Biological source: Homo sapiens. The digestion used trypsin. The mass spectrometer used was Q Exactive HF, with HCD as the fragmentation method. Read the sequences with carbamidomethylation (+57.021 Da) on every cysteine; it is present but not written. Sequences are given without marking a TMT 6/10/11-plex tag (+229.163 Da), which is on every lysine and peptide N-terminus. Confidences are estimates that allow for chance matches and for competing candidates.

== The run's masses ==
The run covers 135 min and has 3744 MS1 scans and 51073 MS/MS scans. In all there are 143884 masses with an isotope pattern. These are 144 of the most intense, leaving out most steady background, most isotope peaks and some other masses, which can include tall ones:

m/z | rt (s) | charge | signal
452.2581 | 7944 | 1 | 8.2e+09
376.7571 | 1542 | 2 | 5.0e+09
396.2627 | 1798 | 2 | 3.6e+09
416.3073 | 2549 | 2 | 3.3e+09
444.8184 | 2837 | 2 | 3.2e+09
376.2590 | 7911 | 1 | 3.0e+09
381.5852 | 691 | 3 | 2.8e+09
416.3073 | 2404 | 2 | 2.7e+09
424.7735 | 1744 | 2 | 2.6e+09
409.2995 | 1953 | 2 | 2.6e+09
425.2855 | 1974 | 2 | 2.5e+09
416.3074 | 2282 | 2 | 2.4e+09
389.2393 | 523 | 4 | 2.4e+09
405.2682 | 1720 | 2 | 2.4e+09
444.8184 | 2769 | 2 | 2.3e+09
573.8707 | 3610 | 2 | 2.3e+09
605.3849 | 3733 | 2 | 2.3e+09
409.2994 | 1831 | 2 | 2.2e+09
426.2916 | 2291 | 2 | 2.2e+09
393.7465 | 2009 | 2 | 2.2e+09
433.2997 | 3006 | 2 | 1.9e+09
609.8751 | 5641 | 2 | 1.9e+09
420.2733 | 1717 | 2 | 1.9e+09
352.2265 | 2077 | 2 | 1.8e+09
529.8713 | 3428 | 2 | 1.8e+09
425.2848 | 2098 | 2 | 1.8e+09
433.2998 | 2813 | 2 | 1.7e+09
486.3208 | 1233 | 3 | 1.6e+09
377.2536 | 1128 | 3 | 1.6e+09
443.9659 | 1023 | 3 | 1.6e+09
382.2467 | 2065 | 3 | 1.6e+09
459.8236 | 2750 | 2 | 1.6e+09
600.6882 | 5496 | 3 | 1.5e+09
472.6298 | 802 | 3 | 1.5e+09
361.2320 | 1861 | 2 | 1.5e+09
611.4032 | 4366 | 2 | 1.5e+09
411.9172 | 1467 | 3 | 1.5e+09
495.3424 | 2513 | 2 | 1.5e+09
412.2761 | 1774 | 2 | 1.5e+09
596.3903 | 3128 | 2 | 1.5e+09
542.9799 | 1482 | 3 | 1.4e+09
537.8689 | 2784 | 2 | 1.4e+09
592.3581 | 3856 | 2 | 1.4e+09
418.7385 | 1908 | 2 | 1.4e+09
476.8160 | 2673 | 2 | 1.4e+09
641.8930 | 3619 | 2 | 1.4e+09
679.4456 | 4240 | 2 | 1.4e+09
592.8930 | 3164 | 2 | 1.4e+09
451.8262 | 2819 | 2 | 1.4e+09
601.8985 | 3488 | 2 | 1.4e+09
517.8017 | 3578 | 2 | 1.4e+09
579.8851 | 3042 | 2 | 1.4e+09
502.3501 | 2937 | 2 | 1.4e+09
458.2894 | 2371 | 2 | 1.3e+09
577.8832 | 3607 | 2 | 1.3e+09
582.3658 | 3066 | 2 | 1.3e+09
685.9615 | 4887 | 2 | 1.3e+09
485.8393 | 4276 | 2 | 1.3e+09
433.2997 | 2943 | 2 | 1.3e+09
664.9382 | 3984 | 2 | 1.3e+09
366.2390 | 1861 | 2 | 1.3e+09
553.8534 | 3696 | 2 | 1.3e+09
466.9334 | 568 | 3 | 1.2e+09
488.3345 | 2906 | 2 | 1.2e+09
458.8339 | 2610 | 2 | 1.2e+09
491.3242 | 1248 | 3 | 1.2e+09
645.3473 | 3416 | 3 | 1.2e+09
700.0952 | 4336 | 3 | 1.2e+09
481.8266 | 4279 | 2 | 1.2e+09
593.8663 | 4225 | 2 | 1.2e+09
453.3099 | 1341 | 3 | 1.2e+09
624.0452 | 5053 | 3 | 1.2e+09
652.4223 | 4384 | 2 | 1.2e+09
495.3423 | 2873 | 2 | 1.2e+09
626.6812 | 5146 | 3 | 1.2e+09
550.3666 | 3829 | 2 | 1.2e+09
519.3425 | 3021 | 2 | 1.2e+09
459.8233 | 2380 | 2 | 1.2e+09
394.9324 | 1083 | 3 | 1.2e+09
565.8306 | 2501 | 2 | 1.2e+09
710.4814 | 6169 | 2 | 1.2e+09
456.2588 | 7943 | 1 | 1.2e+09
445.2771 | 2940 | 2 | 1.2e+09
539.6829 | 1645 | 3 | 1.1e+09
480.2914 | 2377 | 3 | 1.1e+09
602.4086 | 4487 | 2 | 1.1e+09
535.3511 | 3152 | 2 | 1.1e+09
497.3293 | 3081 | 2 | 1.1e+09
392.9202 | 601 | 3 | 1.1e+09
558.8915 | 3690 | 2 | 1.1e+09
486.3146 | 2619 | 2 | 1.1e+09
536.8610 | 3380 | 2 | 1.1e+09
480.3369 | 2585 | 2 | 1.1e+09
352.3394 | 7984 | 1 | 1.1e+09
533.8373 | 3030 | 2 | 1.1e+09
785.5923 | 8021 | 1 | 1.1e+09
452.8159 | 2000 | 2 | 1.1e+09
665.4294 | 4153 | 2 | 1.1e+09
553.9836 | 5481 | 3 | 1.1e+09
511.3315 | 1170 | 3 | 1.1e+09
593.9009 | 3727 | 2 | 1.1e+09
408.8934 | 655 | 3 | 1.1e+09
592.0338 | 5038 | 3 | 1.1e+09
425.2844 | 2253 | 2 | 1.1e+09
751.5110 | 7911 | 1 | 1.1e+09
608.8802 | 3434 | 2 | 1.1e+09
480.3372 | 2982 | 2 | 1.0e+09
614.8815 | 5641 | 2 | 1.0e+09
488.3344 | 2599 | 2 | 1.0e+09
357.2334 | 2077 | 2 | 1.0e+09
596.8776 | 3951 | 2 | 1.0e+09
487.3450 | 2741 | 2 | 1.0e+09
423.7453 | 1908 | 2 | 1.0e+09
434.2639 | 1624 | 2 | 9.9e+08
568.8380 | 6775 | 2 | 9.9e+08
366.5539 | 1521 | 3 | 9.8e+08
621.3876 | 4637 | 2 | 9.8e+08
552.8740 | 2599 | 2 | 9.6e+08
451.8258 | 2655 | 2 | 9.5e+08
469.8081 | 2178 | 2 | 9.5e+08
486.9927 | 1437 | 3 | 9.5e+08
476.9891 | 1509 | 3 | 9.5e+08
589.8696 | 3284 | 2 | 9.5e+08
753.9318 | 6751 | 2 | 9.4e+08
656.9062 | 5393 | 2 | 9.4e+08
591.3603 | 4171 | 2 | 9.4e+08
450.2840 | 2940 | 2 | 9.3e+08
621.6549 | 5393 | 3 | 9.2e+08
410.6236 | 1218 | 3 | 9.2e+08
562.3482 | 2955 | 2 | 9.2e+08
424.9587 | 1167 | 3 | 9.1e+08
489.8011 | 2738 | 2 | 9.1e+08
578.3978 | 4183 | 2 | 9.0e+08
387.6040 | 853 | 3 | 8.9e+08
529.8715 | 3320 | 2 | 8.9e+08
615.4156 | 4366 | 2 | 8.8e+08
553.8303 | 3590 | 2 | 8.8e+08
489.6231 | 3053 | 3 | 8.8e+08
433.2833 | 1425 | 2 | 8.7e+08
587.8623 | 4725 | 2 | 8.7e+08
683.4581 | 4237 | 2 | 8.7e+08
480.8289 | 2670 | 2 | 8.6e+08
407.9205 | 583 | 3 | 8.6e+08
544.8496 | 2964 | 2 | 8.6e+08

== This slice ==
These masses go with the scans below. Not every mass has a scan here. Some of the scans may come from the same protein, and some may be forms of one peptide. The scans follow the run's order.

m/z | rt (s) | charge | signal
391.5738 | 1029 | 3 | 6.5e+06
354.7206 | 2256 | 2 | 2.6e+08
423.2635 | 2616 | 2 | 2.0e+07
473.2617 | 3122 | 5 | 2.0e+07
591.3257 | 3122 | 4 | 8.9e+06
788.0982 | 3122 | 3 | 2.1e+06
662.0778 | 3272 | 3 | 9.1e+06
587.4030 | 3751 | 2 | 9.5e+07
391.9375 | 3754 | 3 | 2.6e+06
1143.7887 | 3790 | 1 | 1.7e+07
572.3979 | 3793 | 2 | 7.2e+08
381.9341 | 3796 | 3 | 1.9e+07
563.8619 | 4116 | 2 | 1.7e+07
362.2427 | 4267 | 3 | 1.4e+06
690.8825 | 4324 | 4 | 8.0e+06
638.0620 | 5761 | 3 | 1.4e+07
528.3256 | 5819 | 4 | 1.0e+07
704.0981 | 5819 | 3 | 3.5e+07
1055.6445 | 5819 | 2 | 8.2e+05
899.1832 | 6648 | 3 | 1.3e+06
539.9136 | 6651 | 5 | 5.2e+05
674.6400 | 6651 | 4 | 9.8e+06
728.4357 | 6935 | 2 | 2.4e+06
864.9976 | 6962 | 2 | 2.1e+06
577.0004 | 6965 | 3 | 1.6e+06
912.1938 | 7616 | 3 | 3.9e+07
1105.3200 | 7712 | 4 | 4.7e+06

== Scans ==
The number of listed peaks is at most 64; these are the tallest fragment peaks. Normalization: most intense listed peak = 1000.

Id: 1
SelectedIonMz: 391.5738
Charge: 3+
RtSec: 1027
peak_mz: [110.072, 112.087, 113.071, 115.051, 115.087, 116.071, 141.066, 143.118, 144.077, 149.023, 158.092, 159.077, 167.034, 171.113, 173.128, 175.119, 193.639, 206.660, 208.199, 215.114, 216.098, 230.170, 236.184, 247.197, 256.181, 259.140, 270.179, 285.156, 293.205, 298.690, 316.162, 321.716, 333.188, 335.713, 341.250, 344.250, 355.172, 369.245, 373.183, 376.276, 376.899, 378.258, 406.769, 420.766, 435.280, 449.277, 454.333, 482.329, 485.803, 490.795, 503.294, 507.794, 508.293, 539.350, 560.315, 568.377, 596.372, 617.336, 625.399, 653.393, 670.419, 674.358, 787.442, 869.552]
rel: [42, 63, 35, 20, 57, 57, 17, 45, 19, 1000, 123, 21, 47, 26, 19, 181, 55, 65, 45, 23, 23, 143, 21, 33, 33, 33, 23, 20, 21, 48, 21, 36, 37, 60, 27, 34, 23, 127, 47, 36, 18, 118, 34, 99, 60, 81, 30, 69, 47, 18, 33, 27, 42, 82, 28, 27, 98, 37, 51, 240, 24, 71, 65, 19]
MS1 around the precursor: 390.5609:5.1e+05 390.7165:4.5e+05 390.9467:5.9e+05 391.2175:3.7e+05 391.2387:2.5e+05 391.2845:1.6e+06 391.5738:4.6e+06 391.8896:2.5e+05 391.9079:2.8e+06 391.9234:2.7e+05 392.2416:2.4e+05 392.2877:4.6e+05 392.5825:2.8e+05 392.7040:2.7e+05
Candidates: {"RLGGGLGGTR": "99%"}
Source protein: U1 small nuclear ribonucleoprotein 70 kDa (SNRNP70, P08621)
Ion assignments: b(5)-NH3 = 653.393, y(1) = 175.119, tag ion = 230.170, y(1)-NH3 = 158.092, b(7)++ = 420.766, b(4)-NH3 = 596.372, b(3)-NH3 = 539.350, b(8)++ = 449.277, y(8) = 674.358, b(2)-NH3 = 482.329, y(9) = 787.442, imm. R-NH3 = 112.087, b(5)++ = 335.713, b(1)++ = 193.639, b(4)-NH3++ = 298.690, y(4)-NH3 = 373.183, y(7) = 617.336, y(3) = 333.188, y(5) = 503.294, y(2)-NH3 = 259.140, y(6) = 560.315, b(5) = 670.419, b(3)-NH3++ = 270.179, int GGT = 216.098, y(3)-NH3 = 316.162, int LGGG = 285.156, b(9)-H2O++ = 490.795

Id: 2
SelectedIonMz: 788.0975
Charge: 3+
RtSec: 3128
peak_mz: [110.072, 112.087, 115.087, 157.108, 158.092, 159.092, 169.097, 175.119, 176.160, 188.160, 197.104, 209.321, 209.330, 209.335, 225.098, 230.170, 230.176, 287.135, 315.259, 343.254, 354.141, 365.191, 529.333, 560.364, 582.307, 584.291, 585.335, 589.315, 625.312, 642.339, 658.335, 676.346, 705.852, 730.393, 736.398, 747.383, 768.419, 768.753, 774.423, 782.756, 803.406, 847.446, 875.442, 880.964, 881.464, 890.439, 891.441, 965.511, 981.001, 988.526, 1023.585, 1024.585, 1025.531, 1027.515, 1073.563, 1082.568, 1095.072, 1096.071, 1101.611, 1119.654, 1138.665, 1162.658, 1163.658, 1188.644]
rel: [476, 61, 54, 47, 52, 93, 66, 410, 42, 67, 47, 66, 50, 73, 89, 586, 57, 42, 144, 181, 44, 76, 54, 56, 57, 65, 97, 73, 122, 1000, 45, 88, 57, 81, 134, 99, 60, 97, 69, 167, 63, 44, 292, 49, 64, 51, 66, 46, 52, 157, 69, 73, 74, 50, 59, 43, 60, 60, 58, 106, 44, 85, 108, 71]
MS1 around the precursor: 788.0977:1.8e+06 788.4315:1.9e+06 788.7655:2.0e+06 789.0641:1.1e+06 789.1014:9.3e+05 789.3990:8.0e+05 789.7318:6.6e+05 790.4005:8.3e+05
Candidates: {"LWCNSHRPELVRPALER": "90%"}
Source protein: Aldo-keto reductase family 1 member C1 (AKR1C1, Q04828)
Ion assignments: tag ion = 230.170, imm. H = 110.072, y(1) = 175.119, b(1) = 343.254, a(1) = 315.259, y(10)-NH3 13C = 1163.658, y(5) = 585.335, imm. W = 159.092, y(10)-NH3 = 1162.658, b(12)-NH3++ 13C = 881.464, b(4) = 803.406, imm. R-NH3 = 112.087, b(2) = 529.333, y(1)-NH3 = 158.092, b(5) = 890.439, b(12)-NH3++ = 880.964, y(1)-H2O = 157.108, y(2)-NH3 = 287.135

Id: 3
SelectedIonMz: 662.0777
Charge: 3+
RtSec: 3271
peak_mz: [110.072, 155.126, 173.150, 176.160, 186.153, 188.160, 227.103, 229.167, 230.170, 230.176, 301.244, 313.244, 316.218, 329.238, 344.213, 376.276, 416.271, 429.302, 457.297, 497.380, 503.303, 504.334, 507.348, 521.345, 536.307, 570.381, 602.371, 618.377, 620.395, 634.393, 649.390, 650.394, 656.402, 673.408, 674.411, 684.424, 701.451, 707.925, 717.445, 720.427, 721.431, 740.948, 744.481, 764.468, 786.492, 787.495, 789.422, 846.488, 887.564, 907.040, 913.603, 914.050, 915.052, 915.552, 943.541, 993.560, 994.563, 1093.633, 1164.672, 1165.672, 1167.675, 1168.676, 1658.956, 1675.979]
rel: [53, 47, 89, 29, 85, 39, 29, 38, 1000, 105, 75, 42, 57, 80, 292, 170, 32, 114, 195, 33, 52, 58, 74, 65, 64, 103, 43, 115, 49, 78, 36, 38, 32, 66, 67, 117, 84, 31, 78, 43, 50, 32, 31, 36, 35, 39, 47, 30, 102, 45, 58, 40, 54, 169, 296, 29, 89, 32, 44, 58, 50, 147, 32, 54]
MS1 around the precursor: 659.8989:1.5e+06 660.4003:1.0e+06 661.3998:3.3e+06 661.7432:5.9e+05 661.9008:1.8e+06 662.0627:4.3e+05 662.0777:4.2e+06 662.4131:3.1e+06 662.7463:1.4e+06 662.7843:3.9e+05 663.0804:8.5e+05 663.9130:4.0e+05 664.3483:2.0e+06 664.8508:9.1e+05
Candidates: {"NILNKPEVNQK": "99%"}
Source protein: Kinesin-like protein KIF11 (KIF11, P52732)
Ion assignments: tag ion = 230.170, y(6) = 943.541, b(1) = 344.213, b(2) = 457.297, y(1) = 376.276, b(4) = 684.424, y(3) = 618.377, a(2) = 429.302, b(3) = 570.381, b(7)++ = 634.393, y(4) = 717.445, b(5)++ = 521.345, y(2) = 504.334, a(1) = 316.218, y(9)++ = 764.468, b(9)++ = 740.948, parent-NH3+++ = 656.402, y(8)++ = 707.925, y(5) = 846.488

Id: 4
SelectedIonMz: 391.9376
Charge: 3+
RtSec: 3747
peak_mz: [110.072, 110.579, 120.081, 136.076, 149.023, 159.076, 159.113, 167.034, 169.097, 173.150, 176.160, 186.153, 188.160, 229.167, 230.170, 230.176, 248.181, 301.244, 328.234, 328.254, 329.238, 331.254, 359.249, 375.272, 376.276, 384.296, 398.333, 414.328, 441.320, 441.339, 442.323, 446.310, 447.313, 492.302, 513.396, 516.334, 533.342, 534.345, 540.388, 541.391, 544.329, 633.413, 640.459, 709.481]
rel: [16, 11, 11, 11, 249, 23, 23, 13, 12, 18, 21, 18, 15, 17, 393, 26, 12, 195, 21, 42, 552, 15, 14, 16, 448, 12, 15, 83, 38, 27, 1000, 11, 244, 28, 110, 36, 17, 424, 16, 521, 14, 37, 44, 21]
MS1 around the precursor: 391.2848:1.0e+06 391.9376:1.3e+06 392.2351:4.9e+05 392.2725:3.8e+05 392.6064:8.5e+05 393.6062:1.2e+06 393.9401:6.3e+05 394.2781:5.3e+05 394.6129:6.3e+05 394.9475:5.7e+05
Candidates: {"VLVVSAK": "99%"}
Source protein: BolA-like protein 2 (BOLA2, Q9H3K6)
Ion assignments: b(2) = 442.323, b(1) = 329.238, b(3) = 541.391, y(1) = 376.276, y(3) = 534.345, tag ion = 230.170, y(2) = 447.313, a(1) = 301.244, a(3) = 513.396, a(2) = 414.328, b(4) = 640.459, y(4) = 633.413, y(3)-H2O = 516.334, int SA = 159.076, b(5)-H2O = 709.481, y(1)-NH3 = 359.249

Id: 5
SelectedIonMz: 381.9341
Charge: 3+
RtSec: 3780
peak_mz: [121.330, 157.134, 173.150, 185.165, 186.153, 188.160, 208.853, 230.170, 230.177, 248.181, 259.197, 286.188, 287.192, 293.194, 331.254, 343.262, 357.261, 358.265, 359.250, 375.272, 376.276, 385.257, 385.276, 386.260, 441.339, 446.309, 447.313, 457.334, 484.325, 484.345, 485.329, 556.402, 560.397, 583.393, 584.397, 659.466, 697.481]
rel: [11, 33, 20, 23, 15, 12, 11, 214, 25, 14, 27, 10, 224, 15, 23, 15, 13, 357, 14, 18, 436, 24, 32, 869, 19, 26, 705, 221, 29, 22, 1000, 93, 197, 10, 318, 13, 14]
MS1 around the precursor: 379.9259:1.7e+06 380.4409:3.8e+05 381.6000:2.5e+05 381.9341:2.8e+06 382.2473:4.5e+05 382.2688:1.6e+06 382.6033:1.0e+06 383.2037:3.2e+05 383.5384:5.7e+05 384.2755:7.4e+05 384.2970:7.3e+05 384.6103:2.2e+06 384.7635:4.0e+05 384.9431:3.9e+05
Candidates: {"GVVVLAK": "99%"}
Source protein: Aldo-keto reductase family 1 member C1 (AKR1C1, Q04828) (or a close relative)
Ion assignments: b(3) = 485.329, b(2) = 386.260, y(2) = 447.313, y(1) = 376.276, a(2) = 358.265, b(4) = 584.397, b(1) = 287.192, a(3) = 457.334, tag ion = 230.170, y(3) = 560.397, a(4) = 556.402, a(1) = 259.197, b(5) = 697.481, y(1)-NH3 = 359.250, y(4) = 659.466

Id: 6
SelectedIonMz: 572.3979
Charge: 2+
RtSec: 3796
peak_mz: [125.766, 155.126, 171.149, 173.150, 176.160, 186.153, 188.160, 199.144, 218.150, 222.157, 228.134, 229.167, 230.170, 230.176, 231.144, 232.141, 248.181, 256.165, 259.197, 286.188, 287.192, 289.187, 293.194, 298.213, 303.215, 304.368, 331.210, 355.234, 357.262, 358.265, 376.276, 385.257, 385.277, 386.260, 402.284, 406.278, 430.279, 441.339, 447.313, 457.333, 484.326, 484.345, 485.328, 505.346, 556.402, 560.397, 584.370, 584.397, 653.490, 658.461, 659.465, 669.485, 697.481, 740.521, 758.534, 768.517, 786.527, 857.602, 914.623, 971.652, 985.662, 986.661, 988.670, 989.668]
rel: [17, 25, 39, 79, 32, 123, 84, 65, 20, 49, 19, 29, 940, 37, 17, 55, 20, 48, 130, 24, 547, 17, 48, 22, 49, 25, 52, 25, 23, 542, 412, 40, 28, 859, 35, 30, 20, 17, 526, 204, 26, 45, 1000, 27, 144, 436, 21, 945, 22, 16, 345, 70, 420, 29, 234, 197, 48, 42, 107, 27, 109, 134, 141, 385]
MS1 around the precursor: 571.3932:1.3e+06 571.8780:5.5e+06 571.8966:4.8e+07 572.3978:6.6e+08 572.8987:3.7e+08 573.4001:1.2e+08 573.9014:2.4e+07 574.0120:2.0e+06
Same neutral mass as scan 5, in a different charge state and at about the same time. Recurring here: scan 5's b(2), b(3), b(4), b(5), y(1), y(2), y(3) and y(4).
Candidates: {"GVVVLAK": "99%"}
Source protein: Aldo-keto reductase family 1 member C1 (AKR1C1, Q04828) (or a close relative)
Ion assignments: b(3) = 485.328, b(4) = 584.397, tag ion = 230.170, b(2) = 386.260, b(1) = 287.192, a(2) = 358.265, y(2) = 447.313, y(3) = 560.397, b(5) = 697.481, y(1) = 376.276, y(4) = 659.465, y(5) = 758.534, a(3) = 457.333, b(6) = 768.517, a(4) = 556.402, a(1) = 259.197, a(5) = 669.485, int VV = 199.144, y(6) = 857.602, int VV-CO = 171.149, a(6) = 740.521, int VVV = 298.213

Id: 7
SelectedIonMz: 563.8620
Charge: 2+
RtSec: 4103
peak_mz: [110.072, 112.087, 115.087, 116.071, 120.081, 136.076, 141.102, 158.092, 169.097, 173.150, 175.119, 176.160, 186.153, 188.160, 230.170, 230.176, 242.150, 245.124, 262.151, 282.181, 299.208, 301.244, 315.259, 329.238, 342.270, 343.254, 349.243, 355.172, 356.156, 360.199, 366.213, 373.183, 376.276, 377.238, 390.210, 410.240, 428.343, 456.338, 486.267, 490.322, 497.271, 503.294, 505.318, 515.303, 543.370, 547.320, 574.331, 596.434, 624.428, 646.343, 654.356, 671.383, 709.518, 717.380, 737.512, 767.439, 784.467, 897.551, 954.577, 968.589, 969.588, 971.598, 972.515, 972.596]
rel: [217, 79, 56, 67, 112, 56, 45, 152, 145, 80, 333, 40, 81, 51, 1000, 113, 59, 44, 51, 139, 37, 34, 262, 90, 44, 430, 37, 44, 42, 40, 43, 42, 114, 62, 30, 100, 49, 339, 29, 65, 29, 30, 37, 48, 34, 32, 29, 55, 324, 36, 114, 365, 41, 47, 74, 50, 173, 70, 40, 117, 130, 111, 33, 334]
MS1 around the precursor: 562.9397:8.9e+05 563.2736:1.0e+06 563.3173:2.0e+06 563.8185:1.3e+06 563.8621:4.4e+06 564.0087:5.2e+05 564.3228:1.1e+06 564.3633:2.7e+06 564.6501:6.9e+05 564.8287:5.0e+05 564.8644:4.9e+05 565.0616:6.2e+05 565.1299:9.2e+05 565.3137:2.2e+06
Candidates: {"IIPALQSR": "99%"}
Source protein: Replication factor C subunit 5 (RFC5, P40937)
Ion assignments: tag ion = 230.170, b(1) = 343.254, y(6) = 671.383, b(2) = 456.338, y(1) = 175.119, b(4) = 624.428, a(1) = 315.259, y(7) = 784.467, y(1)-NH3 = 158.092, int PA = 169.097, int IPA = 282.181, y(6)-NH3 = 654.356, int PALQ = 410.240, imm. R-NH3 = 112.087, b(5) = 737.512, int LQ = 242.150, a(4) = 596.434, y(2) = 262.151, y(7)-NH3 = 767.439, a(2) = 428.343, int PA-CO = 141.102, y(2)-NH3 = 245.124, y(3)-NH3 = 373.183, a(5) = 709.518, y(4) = 503.294, y(3) = 390.210, y(4)-NH3 = 486.267, int PALQS = 497.271, y(5) = 574.331

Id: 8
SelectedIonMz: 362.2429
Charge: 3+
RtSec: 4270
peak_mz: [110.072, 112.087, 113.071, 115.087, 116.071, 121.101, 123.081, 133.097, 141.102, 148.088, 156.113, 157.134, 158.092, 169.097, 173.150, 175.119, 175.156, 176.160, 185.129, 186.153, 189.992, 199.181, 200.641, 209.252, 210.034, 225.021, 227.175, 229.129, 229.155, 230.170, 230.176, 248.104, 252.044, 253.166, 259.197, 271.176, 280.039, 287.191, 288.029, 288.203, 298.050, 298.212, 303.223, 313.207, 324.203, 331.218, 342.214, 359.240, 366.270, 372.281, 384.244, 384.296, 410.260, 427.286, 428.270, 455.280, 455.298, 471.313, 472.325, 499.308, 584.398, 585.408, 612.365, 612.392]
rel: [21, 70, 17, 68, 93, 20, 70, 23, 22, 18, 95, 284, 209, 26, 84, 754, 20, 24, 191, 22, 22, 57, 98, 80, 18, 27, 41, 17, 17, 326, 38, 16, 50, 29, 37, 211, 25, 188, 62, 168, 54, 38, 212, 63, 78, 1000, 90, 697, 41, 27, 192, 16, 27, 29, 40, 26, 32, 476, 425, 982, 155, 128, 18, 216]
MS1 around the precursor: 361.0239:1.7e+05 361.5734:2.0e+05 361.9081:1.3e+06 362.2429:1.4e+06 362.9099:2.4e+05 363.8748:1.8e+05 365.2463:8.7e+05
Candidates: {"TPALIALR isolated at M+1": "99%"}
Source protein: Aldo-keto reductase family 1 member C1 (AKR1C1, Q04828) (or a close relative)
Ion assignments: b(1) = 331.218, b(3) = 499.308, y(1) = 175.119, y(3) = 359.240, a(3) = 471.313, y(4) = 472.325, tag ion = 230.170, int AL-CO = 157.134, b(4) = 612.392, a(1) = 303.223, y(2)-NH3 = 271.176, y(1)-NH3 = 158.092, int AL = 185.129, y(2) = 288.203, a(4) = 584.398, y(5) = 585.408, y(3)-NH3 = 342.214, imm. R-NH3 = 112.087, int LI-CO = 199.181, int LI = 227.175, b(2) = 428.270, int ALI = 298.212, y(4)-NH3 = 455.298, b(2)-H2O = 410.260, int PA = 169.097, int PA-CO = 141.102

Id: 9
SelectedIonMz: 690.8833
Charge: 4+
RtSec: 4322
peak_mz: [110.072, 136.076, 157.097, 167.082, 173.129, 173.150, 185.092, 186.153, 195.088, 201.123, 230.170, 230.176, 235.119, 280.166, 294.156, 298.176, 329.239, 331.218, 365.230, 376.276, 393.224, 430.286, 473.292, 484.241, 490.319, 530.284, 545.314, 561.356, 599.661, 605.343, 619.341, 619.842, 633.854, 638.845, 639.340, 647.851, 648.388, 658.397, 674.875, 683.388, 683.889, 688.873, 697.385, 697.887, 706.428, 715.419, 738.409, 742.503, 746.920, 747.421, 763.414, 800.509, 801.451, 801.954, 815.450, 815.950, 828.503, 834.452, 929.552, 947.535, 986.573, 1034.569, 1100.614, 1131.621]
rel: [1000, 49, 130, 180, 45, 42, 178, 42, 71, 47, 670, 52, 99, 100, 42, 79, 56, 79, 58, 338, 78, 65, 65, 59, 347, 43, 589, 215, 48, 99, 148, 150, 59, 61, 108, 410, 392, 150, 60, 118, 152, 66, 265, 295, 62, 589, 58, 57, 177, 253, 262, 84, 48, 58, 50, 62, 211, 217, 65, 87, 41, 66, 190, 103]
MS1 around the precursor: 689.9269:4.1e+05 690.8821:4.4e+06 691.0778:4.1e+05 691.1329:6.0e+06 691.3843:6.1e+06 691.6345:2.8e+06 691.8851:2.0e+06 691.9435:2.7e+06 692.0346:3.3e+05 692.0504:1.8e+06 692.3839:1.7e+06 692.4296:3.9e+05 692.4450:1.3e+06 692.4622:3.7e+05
Candidates: {"TVDLGLTGNHGVVHPSLADSANK": "99%"}
Source protein: Complex I assembly factor ACAD9, mitochondrial (ACAD9, Q9H845)
Ion assignments: imm. H = 110.072, tag ion = 230.170, b(3) = 545.314, b(5) = 715.419, b(11)++ = 647.851, y(4) = 648.388, y(2) = 490.319, y(1) = 376.276, b(12)++ 13C = 697.887, b(12)++ = 697.385, y(5) = 763.414, b(13)++ 13C = 747.421, y(6) = 834.452, y(3) = 561.356, b(6) = 828.503, b(9) = 1100.614, int PS-H2O = 167.082, int PS = 185.092, b(13)++ = 746.920, b(10)++ 13C = 619.842, b(4) = 658.397, b(10)++ = 619.341, int GV = 157.097, b(11)-NH3++ = 639.340, y(9) = 1131.621, int PSL-H2O = 280.166, int HP = 235.119, y(7) = 947.535, a(6) = 800.509, b(1) = 331.218, int PSL = 298.176, int HGVV = 393.224, int HG = 195.088, y(8) = 1034.569, b(12)-NH3++ = 688.873, y(2)-NH3 = 473.292, b(7) = 929.552, b(2) = 430.286, b(14)++ 13C = 815.950, b(11)-H2O++ = 638.845, int PSLAD = 484.241, b(13)-NH3++ = 738.409, b(14)++ = 815.450, int SL = 201.123, int SL-CO = 173.129, int HGV = 294.156, b(8) = 986.573

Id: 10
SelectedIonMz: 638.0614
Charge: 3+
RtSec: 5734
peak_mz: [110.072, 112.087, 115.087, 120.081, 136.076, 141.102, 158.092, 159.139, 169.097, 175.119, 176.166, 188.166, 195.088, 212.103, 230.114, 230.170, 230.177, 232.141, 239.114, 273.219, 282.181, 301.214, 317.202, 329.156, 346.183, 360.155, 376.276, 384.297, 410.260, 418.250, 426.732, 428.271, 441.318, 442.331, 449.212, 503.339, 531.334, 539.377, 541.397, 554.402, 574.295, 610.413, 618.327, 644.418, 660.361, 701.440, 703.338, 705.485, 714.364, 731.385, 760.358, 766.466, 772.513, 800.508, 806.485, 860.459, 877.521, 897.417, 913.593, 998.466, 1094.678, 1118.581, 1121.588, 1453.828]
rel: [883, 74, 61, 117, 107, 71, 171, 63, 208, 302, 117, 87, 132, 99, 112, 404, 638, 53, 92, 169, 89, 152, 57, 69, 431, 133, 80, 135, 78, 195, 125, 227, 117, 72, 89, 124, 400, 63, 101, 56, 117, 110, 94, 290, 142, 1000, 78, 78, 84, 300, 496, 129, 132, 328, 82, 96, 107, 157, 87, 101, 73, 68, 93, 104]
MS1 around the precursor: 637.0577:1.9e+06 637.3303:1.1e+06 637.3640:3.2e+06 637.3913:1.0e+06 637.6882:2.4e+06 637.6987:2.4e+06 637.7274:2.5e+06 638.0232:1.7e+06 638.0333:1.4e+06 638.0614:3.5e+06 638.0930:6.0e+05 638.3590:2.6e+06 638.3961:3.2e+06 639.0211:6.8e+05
Candidates: unknown

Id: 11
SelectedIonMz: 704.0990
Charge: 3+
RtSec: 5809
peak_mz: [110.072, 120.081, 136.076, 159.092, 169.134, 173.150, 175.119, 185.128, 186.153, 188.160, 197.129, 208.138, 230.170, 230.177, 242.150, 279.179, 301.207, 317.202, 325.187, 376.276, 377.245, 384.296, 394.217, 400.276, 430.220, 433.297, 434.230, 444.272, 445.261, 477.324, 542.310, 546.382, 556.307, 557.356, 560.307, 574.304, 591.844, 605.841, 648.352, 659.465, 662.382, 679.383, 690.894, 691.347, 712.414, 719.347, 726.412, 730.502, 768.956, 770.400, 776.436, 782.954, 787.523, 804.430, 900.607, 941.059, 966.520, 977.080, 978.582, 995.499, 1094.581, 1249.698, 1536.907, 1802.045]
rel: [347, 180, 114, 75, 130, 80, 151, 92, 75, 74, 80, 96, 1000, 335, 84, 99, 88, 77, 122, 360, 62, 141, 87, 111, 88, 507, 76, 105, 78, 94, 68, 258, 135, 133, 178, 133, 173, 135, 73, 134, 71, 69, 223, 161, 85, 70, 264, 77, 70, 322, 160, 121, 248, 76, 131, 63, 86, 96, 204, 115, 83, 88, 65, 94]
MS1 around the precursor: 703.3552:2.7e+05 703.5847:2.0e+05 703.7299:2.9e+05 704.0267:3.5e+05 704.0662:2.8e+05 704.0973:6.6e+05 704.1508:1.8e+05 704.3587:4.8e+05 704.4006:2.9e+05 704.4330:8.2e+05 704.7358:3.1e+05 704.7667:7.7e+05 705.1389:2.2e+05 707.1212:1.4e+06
Candidates: {"SQEGRPVQVIGALIGK": "99%"}
Source protein: COP9 signalosome complex subunit 6 (COPS6, Q7L5N1)
Ion assignments: tag ion = 230.170, y(2) = 433.297, y(1) = 376.276, b(5)-NH3 = 770.400, b(12)++ = 726.412, y(3) = 546.382, y(6) = 787.523, b(11)++ = 690.894, b(9)++ = 605.841, b(8)++ = 556.307, y(4) = 659.465, b(3) = 574.304, y(7) = 900.607, int PVQ = 325.187, b(13)++ = 782.954, b(5)++ = 394.217, b(7)-NH3 = 966.520, int IGA = 242.150, b(8)-NH3 = 1094.581, b(2) = 445.261, y(5) = 730.502, b(1) = 317.202, b(6)-NH3++ = 434.230, b(10)++ = 662.382

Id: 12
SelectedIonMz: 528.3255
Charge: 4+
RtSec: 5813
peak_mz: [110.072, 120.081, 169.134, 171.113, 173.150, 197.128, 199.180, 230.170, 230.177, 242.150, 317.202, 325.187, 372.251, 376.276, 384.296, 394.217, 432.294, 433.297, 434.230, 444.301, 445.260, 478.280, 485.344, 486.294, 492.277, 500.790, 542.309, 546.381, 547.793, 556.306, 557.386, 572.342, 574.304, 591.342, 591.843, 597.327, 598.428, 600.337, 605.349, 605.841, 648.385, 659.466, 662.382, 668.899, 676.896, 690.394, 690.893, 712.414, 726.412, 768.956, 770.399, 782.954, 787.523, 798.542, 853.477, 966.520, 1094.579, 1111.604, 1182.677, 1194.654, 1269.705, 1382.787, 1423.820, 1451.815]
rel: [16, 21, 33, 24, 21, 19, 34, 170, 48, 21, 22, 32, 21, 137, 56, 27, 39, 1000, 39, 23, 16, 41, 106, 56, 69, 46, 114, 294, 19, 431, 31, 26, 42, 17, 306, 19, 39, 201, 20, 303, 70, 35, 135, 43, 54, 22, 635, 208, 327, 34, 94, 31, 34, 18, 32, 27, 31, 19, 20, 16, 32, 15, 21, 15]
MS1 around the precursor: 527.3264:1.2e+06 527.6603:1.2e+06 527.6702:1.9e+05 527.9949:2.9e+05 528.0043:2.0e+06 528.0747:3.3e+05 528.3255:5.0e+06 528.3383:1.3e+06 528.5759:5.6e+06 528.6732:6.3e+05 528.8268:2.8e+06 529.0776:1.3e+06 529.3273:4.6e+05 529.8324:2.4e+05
Same neutral mass as scan 11, at another charge and at about the same time. Recurring here: scan 11's b(11)++, b(12)++, b(13)++, y(1), y(2), y(3), y(4) and y(6).
Candidates: {"SQEGRPVQVIGALIGK": "99%"}
Source protein: COP9 signalosome complex subunit 6 (COPS6, Q7L5N1)
Ion assignments: y(2) = 433.297, b(11)++ = 690.893, b(8)++ = 556.306, b(12)++ = 726.412, b(9)++ = 605.841, y(3) = 546.381, tag ion = 230.170, y(1) = 376.276, b(10)++ = 662.382, b(5)-NH3 = 770.399, b(7)++ = 492.277, b(3) = 574.304, b(6)-NH3++ = 434.230, y(4) = 659.466, y(6) = 787.523, int PV-CO = 169.134, int PVQ = 325.187, b(13)++ = 782.954, b(8)-NH3 = 1094.579, b(5)++ = 394.217, b(7)-NH3 = 966.520, int IG = 171.113, b(1) = 317.202, int IGA = 242.150, a(12) = 1423.820, b(9)-NH3++ = 597.327, int PV = 197.128, b(8)-NH3++ = 547.793, b(8) = 1111.604, b(2) = 445.260, b(12) = 1451.815

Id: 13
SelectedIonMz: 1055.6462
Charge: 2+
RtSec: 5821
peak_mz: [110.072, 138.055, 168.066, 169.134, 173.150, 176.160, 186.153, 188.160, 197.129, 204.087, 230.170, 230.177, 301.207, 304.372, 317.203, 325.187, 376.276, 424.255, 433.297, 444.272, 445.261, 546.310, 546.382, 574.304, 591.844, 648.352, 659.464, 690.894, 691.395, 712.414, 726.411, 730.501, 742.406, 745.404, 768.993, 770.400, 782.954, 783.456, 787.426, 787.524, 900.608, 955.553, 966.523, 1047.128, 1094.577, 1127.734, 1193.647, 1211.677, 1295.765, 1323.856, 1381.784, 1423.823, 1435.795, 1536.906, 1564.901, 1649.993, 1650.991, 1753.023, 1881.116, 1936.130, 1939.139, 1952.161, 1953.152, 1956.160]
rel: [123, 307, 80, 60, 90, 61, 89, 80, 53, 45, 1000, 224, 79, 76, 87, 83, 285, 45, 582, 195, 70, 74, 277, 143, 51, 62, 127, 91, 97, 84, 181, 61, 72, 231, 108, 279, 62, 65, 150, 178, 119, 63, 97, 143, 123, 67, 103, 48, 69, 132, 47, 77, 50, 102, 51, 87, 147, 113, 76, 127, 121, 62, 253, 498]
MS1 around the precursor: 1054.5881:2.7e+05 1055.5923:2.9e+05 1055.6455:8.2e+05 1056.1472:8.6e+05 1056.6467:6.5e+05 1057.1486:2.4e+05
Same neutral mass as scan 11, in a different charge state and at about the same time. Recurring here: scan 11's b(13)++, y(1), y(2), y(3), y(4), y(5), y(6) and y(7).
Candidates: {"SQEGRPVQVIGALIGK": "99%"}
Source protein: COP9 signalosome complex subunit 6 (COPS6, Q7L5N1)
Ion assignments: tag ion = 230.170, y(2) = 433.297, y(1) = 376.276, b(5)-NH3 = 770.400, y(3) = 546.382, b(12)++ = 726.411, y(6) = 787.524, b(5) = 787.426, parent-NH3++ = 1047.128, b(3) = 574.304, y(11) = 1323.856, y(4) = 659.464, b(8)-NH3 = 1094.577, y(7) = 900.608, y(13)++ = 768.993, b(9)-NH3 = 1193.647, a(13) = 1536.906, b(7)-NH3 = 966.523, b(11)++ 13C = 691.395, b(11)++ = 690.894, b(1) = 317.203, int PVQ = 325.187, a(3) = 546.310, b(2) = 445.261, y(9) = 1127.734, b(13)++ 13C = 783.456, b(13)++ = 782.954, y(5) = 730.501, int PV-CO = 169.134, int PV = 197.129, b(13) = 1564.901, int PVQV = 424.255

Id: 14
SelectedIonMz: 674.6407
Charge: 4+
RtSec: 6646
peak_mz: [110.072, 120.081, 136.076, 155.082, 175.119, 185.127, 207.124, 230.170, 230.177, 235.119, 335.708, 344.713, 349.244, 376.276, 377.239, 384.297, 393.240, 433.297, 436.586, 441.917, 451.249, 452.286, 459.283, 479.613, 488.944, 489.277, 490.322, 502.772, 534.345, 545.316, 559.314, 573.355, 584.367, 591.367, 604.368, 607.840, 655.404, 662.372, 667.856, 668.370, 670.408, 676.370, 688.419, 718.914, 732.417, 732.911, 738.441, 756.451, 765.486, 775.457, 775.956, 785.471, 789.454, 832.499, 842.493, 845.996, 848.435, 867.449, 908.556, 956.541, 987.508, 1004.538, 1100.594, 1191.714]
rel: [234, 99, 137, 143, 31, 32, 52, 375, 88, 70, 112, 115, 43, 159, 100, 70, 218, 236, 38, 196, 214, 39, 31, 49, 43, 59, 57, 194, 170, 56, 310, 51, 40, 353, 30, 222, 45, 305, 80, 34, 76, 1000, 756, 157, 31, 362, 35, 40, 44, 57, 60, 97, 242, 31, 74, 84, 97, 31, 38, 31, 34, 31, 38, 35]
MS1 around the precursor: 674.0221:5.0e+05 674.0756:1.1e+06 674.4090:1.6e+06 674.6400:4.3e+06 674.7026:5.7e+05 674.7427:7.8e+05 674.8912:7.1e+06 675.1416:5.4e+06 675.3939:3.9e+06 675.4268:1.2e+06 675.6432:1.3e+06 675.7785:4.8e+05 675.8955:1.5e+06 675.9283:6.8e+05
Candidates: {"FINEDRLPHLLLYGPPGTGK": "99%"}
Source protein: Replication factor C subunit 5 (RFC5, P40937)
Ion assignments: b(9)++ = 676.370, y(5) = 688.419, tag ion = 230.170, b(10)++ = 732.911, y(4) = 591.367, b(7)++ = 559.314, b(11)++ = 789.454, y(2) = 433.297, imm. H = 110.072, b(8)++ = 607.840, y(6)++ = 393.240, b(9)+++ = 451.249, b(6)++ = 502.772, y(3) = 534.345, y(1) = 376.276, int GP = 155.082, imm. Y = 136.076, y(5)++ = 344.713, y(5)-H2O++ = 335.708, b(1) = 377.239, imm. F = 120.081, y(6) = 785.471, b(5) = 848.435, b(12)++ = 845.996, b(9)-NH3++ = 667.856, y(5)-H2O = 670.408, y(7) = 842.493, int PH = 235.119, b(10)+++ 13C = 489.277, b(2) = 490.322, int PH-CO = 207.124, y(4)-H2O = 573.355, b(10)+++ = 488.944, a(1) = 349.244, b(7)-NH3 = 1100.594, b(6)-NH3 = 987.508, b(6) = 1004.538, b(3) = 604.368

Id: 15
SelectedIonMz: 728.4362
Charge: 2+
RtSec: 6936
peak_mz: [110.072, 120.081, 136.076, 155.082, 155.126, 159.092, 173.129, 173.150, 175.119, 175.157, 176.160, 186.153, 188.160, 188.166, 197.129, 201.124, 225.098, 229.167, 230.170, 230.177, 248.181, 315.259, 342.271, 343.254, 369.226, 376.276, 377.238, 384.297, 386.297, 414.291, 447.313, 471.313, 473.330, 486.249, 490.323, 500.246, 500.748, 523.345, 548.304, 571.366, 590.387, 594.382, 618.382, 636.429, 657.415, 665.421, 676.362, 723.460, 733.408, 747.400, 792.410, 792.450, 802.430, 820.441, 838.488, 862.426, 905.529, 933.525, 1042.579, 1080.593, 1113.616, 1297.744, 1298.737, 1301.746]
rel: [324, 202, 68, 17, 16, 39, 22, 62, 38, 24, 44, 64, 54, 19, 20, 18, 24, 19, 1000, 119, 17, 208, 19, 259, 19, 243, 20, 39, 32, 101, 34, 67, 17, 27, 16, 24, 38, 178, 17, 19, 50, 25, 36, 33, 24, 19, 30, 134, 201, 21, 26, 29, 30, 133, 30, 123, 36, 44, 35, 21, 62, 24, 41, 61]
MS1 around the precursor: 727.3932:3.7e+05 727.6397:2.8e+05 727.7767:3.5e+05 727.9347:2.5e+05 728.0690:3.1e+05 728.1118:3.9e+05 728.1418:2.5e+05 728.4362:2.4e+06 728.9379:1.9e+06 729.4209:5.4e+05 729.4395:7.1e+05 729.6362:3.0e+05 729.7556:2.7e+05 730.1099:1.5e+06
Candidates: {"IAGFDSIFK": "99%"}
Source protein: Mediator of RNA polymerase II transcription subunit 12 (MED12, Q93074)
Ion assignments: tag ion = 230.170, b(1) = 343.254, y(1) = 376.276, a(1) = 315.259, imm. F = 120.081, b(5) = 733.408, y(2) = 523.345, y(4) = 723.460, b(6) = 820.441, b(2) = 414.291, b(3) = 471.313, y(8) = 1113.616, a(4) = 590.387, b(7) = 933.525, a(7) = 905.529, b(4) = 618.382, y(7) = 1042.579, y(3) = 636.429, a(2) = 386.297, b(6)-H2O = 802.430, y(5) = 838.488, a(6) = 792.450, int SI-CO = 173.129, b(8) = 1080.593, int SI = 201.124, y(8)-H2O++ = 548.304

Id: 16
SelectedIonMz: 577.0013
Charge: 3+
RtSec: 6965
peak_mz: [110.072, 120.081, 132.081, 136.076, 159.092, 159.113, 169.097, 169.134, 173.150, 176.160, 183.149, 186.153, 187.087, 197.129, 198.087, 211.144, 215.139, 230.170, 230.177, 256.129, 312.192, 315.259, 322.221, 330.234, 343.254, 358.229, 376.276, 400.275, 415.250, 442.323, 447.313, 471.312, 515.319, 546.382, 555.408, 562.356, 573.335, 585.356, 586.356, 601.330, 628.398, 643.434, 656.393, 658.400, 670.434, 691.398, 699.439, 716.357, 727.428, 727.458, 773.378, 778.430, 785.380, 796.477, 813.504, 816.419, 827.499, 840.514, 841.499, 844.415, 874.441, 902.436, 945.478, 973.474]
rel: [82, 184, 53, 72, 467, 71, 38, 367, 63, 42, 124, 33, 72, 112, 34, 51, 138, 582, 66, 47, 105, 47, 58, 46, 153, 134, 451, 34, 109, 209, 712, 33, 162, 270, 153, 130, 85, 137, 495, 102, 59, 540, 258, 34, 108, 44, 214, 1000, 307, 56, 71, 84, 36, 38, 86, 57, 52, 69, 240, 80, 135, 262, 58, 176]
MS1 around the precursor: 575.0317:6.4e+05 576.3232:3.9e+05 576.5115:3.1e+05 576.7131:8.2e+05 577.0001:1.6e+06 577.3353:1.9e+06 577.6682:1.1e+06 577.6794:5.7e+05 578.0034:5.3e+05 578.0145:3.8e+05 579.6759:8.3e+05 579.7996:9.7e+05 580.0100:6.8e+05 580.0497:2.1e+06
Candidates: {"QGWDWALPVAK": "99%"}
Source protein: Transmembrane protein 161A (TMEM161A, Q9NX61)
Ion assignments: b(4) = 716.357, y(2) = 447.313, tag ion = 230.170, y(4) = 643.434, imm. W = 159.092, y(1) = 376.276, int PV-CO = 169.134, y(3) = 546.382, b(5) = 902.436, b(6) = 973.474, a(5) = 874.441, b(1) = 358.229, int LP-CO = 183.149, int PV = 197.129, b(2) = 415.250, b(3) = 601.330, a(3) = 573.335, y(4)++ = 322.221, a(6) = 945.478, int LP = 211.144, a(1) = 330.234

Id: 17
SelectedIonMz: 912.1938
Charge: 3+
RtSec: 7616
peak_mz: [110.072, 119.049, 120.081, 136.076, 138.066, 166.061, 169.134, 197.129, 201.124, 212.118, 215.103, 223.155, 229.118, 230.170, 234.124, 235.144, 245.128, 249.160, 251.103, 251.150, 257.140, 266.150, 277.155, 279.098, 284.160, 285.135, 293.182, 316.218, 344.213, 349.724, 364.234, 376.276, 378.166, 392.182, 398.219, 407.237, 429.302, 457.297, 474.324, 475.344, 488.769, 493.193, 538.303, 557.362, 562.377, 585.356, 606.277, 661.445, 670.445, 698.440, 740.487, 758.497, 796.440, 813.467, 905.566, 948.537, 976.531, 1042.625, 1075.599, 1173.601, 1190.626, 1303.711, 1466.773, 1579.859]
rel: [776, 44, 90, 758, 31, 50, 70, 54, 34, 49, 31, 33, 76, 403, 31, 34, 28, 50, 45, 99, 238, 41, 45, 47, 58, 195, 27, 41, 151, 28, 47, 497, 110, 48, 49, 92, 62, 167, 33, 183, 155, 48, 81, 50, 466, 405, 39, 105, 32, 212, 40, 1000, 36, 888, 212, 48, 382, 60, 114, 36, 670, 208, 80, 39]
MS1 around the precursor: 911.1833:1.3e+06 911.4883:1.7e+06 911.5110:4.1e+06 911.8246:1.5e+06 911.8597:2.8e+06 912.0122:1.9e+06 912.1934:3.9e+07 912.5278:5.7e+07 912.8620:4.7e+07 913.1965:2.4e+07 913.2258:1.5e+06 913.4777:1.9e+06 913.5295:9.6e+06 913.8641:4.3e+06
Candidates: {"NLQLDYVDLYLIHFPVSVK": "99%"}
Source protein: Aldo-keto reductase family 1 member C1 (AKR1C1, Q04828) (or a close relative)
Ion assignments: y(5) = 758.497, b(5) = 813.467, imm. H = 110.072, imm. Y = 136.076, b(8) = 1190.626, y(1) = 376.276, y(3) = 562.377, b(3) = 585.356, tag ion = 230.170, b(6) = 976.531, int HF-CO = 257.140, y(6) = 905.566, b(4) = 698.440, b(9) = 1303.711, int HF = 285.135, y(2) = 475.344, b(2) = 457.297, b(1) = 344.213, b(7) = 1075.599, int DYV = 378.166, y(4) = 661.445, int IH = 251.150, imm. F = 120.081, b(10) = 1466.773, int LD = 229.118, int PV-CO = 169.134, a(2) = 429.302, y(7) = 1042.625, int PVS = 284.160, int PV = 197.129, a(3) = 557.362, int LY-CO = 249.160, int IHF = 398.219, int DYVD = 493.193, int LDY = 392.182, a(6) = 948.537, int DY = 279.098, int LIH = 364.234, int DY-CO = 251.103, int LY = 277.155, a(1) = 316.218, int PVS-H2O = 266.150, y(5)-H2O = 740.487, b(11) = 1579.859, b(8)-NH3 = 1173.601, b(5)-NH3 = 796.440, int LD-CO = 201.124, int IH-CO = 223.155, a(4) = 670.445, int VD = 215.103, int FP = 245.128

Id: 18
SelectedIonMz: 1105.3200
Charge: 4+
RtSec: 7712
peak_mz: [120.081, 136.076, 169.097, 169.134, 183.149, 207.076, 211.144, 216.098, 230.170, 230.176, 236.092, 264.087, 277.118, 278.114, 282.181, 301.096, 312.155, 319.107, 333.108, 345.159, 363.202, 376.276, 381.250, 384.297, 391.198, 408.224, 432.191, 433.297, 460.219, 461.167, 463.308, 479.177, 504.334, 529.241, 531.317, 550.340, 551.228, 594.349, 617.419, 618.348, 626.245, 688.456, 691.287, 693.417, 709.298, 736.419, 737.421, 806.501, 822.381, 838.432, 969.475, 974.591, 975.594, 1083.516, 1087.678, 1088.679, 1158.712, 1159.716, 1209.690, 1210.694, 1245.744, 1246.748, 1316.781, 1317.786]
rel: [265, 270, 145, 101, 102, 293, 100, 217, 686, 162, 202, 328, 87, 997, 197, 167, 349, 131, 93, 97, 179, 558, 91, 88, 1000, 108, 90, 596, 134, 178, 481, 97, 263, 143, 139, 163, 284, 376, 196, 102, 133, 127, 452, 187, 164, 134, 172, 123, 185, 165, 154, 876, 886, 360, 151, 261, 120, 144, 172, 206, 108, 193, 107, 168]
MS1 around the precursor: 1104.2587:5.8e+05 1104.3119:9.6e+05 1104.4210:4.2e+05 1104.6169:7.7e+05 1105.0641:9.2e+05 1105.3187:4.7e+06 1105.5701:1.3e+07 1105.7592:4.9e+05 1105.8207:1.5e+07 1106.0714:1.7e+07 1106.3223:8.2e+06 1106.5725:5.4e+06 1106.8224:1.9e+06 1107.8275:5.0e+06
Candidates: {"AMVSYGMNPVDLFEANDLFESGNMTQVQVSLLALAGK": "90%"}
Source protein: Calponin-2 (CNN2, Q99439)
Ion assignments: tag ion = 230.170, y(2) = 433.297, y(1) = 376.276, b(8) = 1083.516, imm. Y = 136.076, imm. F = 120.081, y(3) = 504.334, y(4) = 617.419, b(6) = 838.432, b(7) = 969.475, b(3) = 531.317, y(5) = 688.456, b(4) = 618.348

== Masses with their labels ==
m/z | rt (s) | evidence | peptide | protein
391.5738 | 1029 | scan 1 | RLGGGLGGTR | SNRNP70
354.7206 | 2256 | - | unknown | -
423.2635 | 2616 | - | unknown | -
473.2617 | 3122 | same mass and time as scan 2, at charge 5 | LWCNSHRPELVRPALER | AKR1C1
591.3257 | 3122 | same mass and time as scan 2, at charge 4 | LWCNSHRPELVRPALER | AKR1C1
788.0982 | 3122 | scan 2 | LWCNSHRPELVRPALER | AKR1C1
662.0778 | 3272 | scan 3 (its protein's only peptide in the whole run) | NILNKPEVNQK | KIF11 (rests on one peptide)
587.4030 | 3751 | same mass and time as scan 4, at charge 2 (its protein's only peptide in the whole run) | VLVVSAK | BOLA2 (rests on one peptide)
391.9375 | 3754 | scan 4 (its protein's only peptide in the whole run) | VLVVSAK | BOLA2 (rests on one peptide)
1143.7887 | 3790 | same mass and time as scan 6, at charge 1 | GVVVLAK | AKR1C1 (or a close relative)
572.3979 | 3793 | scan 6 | GVVVLAK | AKR1C1 (or a close relative)
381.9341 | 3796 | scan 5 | GVVVLAK | AKR1C1 (or a close relative)
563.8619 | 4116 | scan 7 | IIPALQSR | RFC5
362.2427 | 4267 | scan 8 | TPALIALR isolated at M+1 | AKR1C1 (or a close relative)
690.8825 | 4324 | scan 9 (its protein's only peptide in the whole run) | TVDLGLTGNHGVVHPSLADSANK | ACAD9 (rests on one peptide)
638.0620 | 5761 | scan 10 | unknown | -
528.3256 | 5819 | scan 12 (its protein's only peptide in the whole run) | SQEGRPVQVIGALIGK | COPS6 (rests on one peptide)
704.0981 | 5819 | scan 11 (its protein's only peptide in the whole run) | SQEGRPVQVIGALIGK | COPS6 (rests on one peptide)
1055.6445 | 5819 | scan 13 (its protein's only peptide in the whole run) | SQEGRPVQVIGALIGK | COPS6 (rests on one peptide)
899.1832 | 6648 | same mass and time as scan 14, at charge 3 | FINEDRLPHLLLYGPPGTGK | RFC5
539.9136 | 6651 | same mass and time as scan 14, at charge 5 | FINEDRLPHLLLYGPPGTGK | RFC5
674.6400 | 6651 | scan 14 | FINEDRLPHLLLYGPPGTGK | RFC5
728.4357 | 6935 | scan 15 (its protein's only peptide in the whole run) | IAGFDSIFK | MED12 (rests on one peptide)
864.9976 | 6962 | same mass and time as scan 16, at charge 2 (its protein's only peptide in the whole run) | QGWDWALPVAK | TMEM161A (rests on one peptide)
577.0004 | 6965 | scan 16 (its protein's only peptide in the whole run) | QGWDWALPVAK | TMEM161A (rests on one peptide)
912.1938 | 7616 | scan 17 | NLQLDYVDLYLIHFPVSVK | AKR1C1 (or a close relative)
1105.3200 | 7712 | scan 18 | AMVSYGMNPVDLFEANDLFESGNMTQVQVSLLALAGK | CNN2

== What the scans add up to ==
- Scans 2, 5, 6, 8 and 17: 4 peptides of Aldo-keto reductase family 1 member C1 (AKR1C1, Q04828). These scans cover residues 85-101, 105-123, 251-258 and 264-270 of its 323 residues. 3 of the peptides could also come from a close relative.
- Scans 7 and 14: 2 peptides of Replication factor C subunit 5 (RFC5, P40937). These scans cover residues 47-66 and 161-168 of its 340 residues.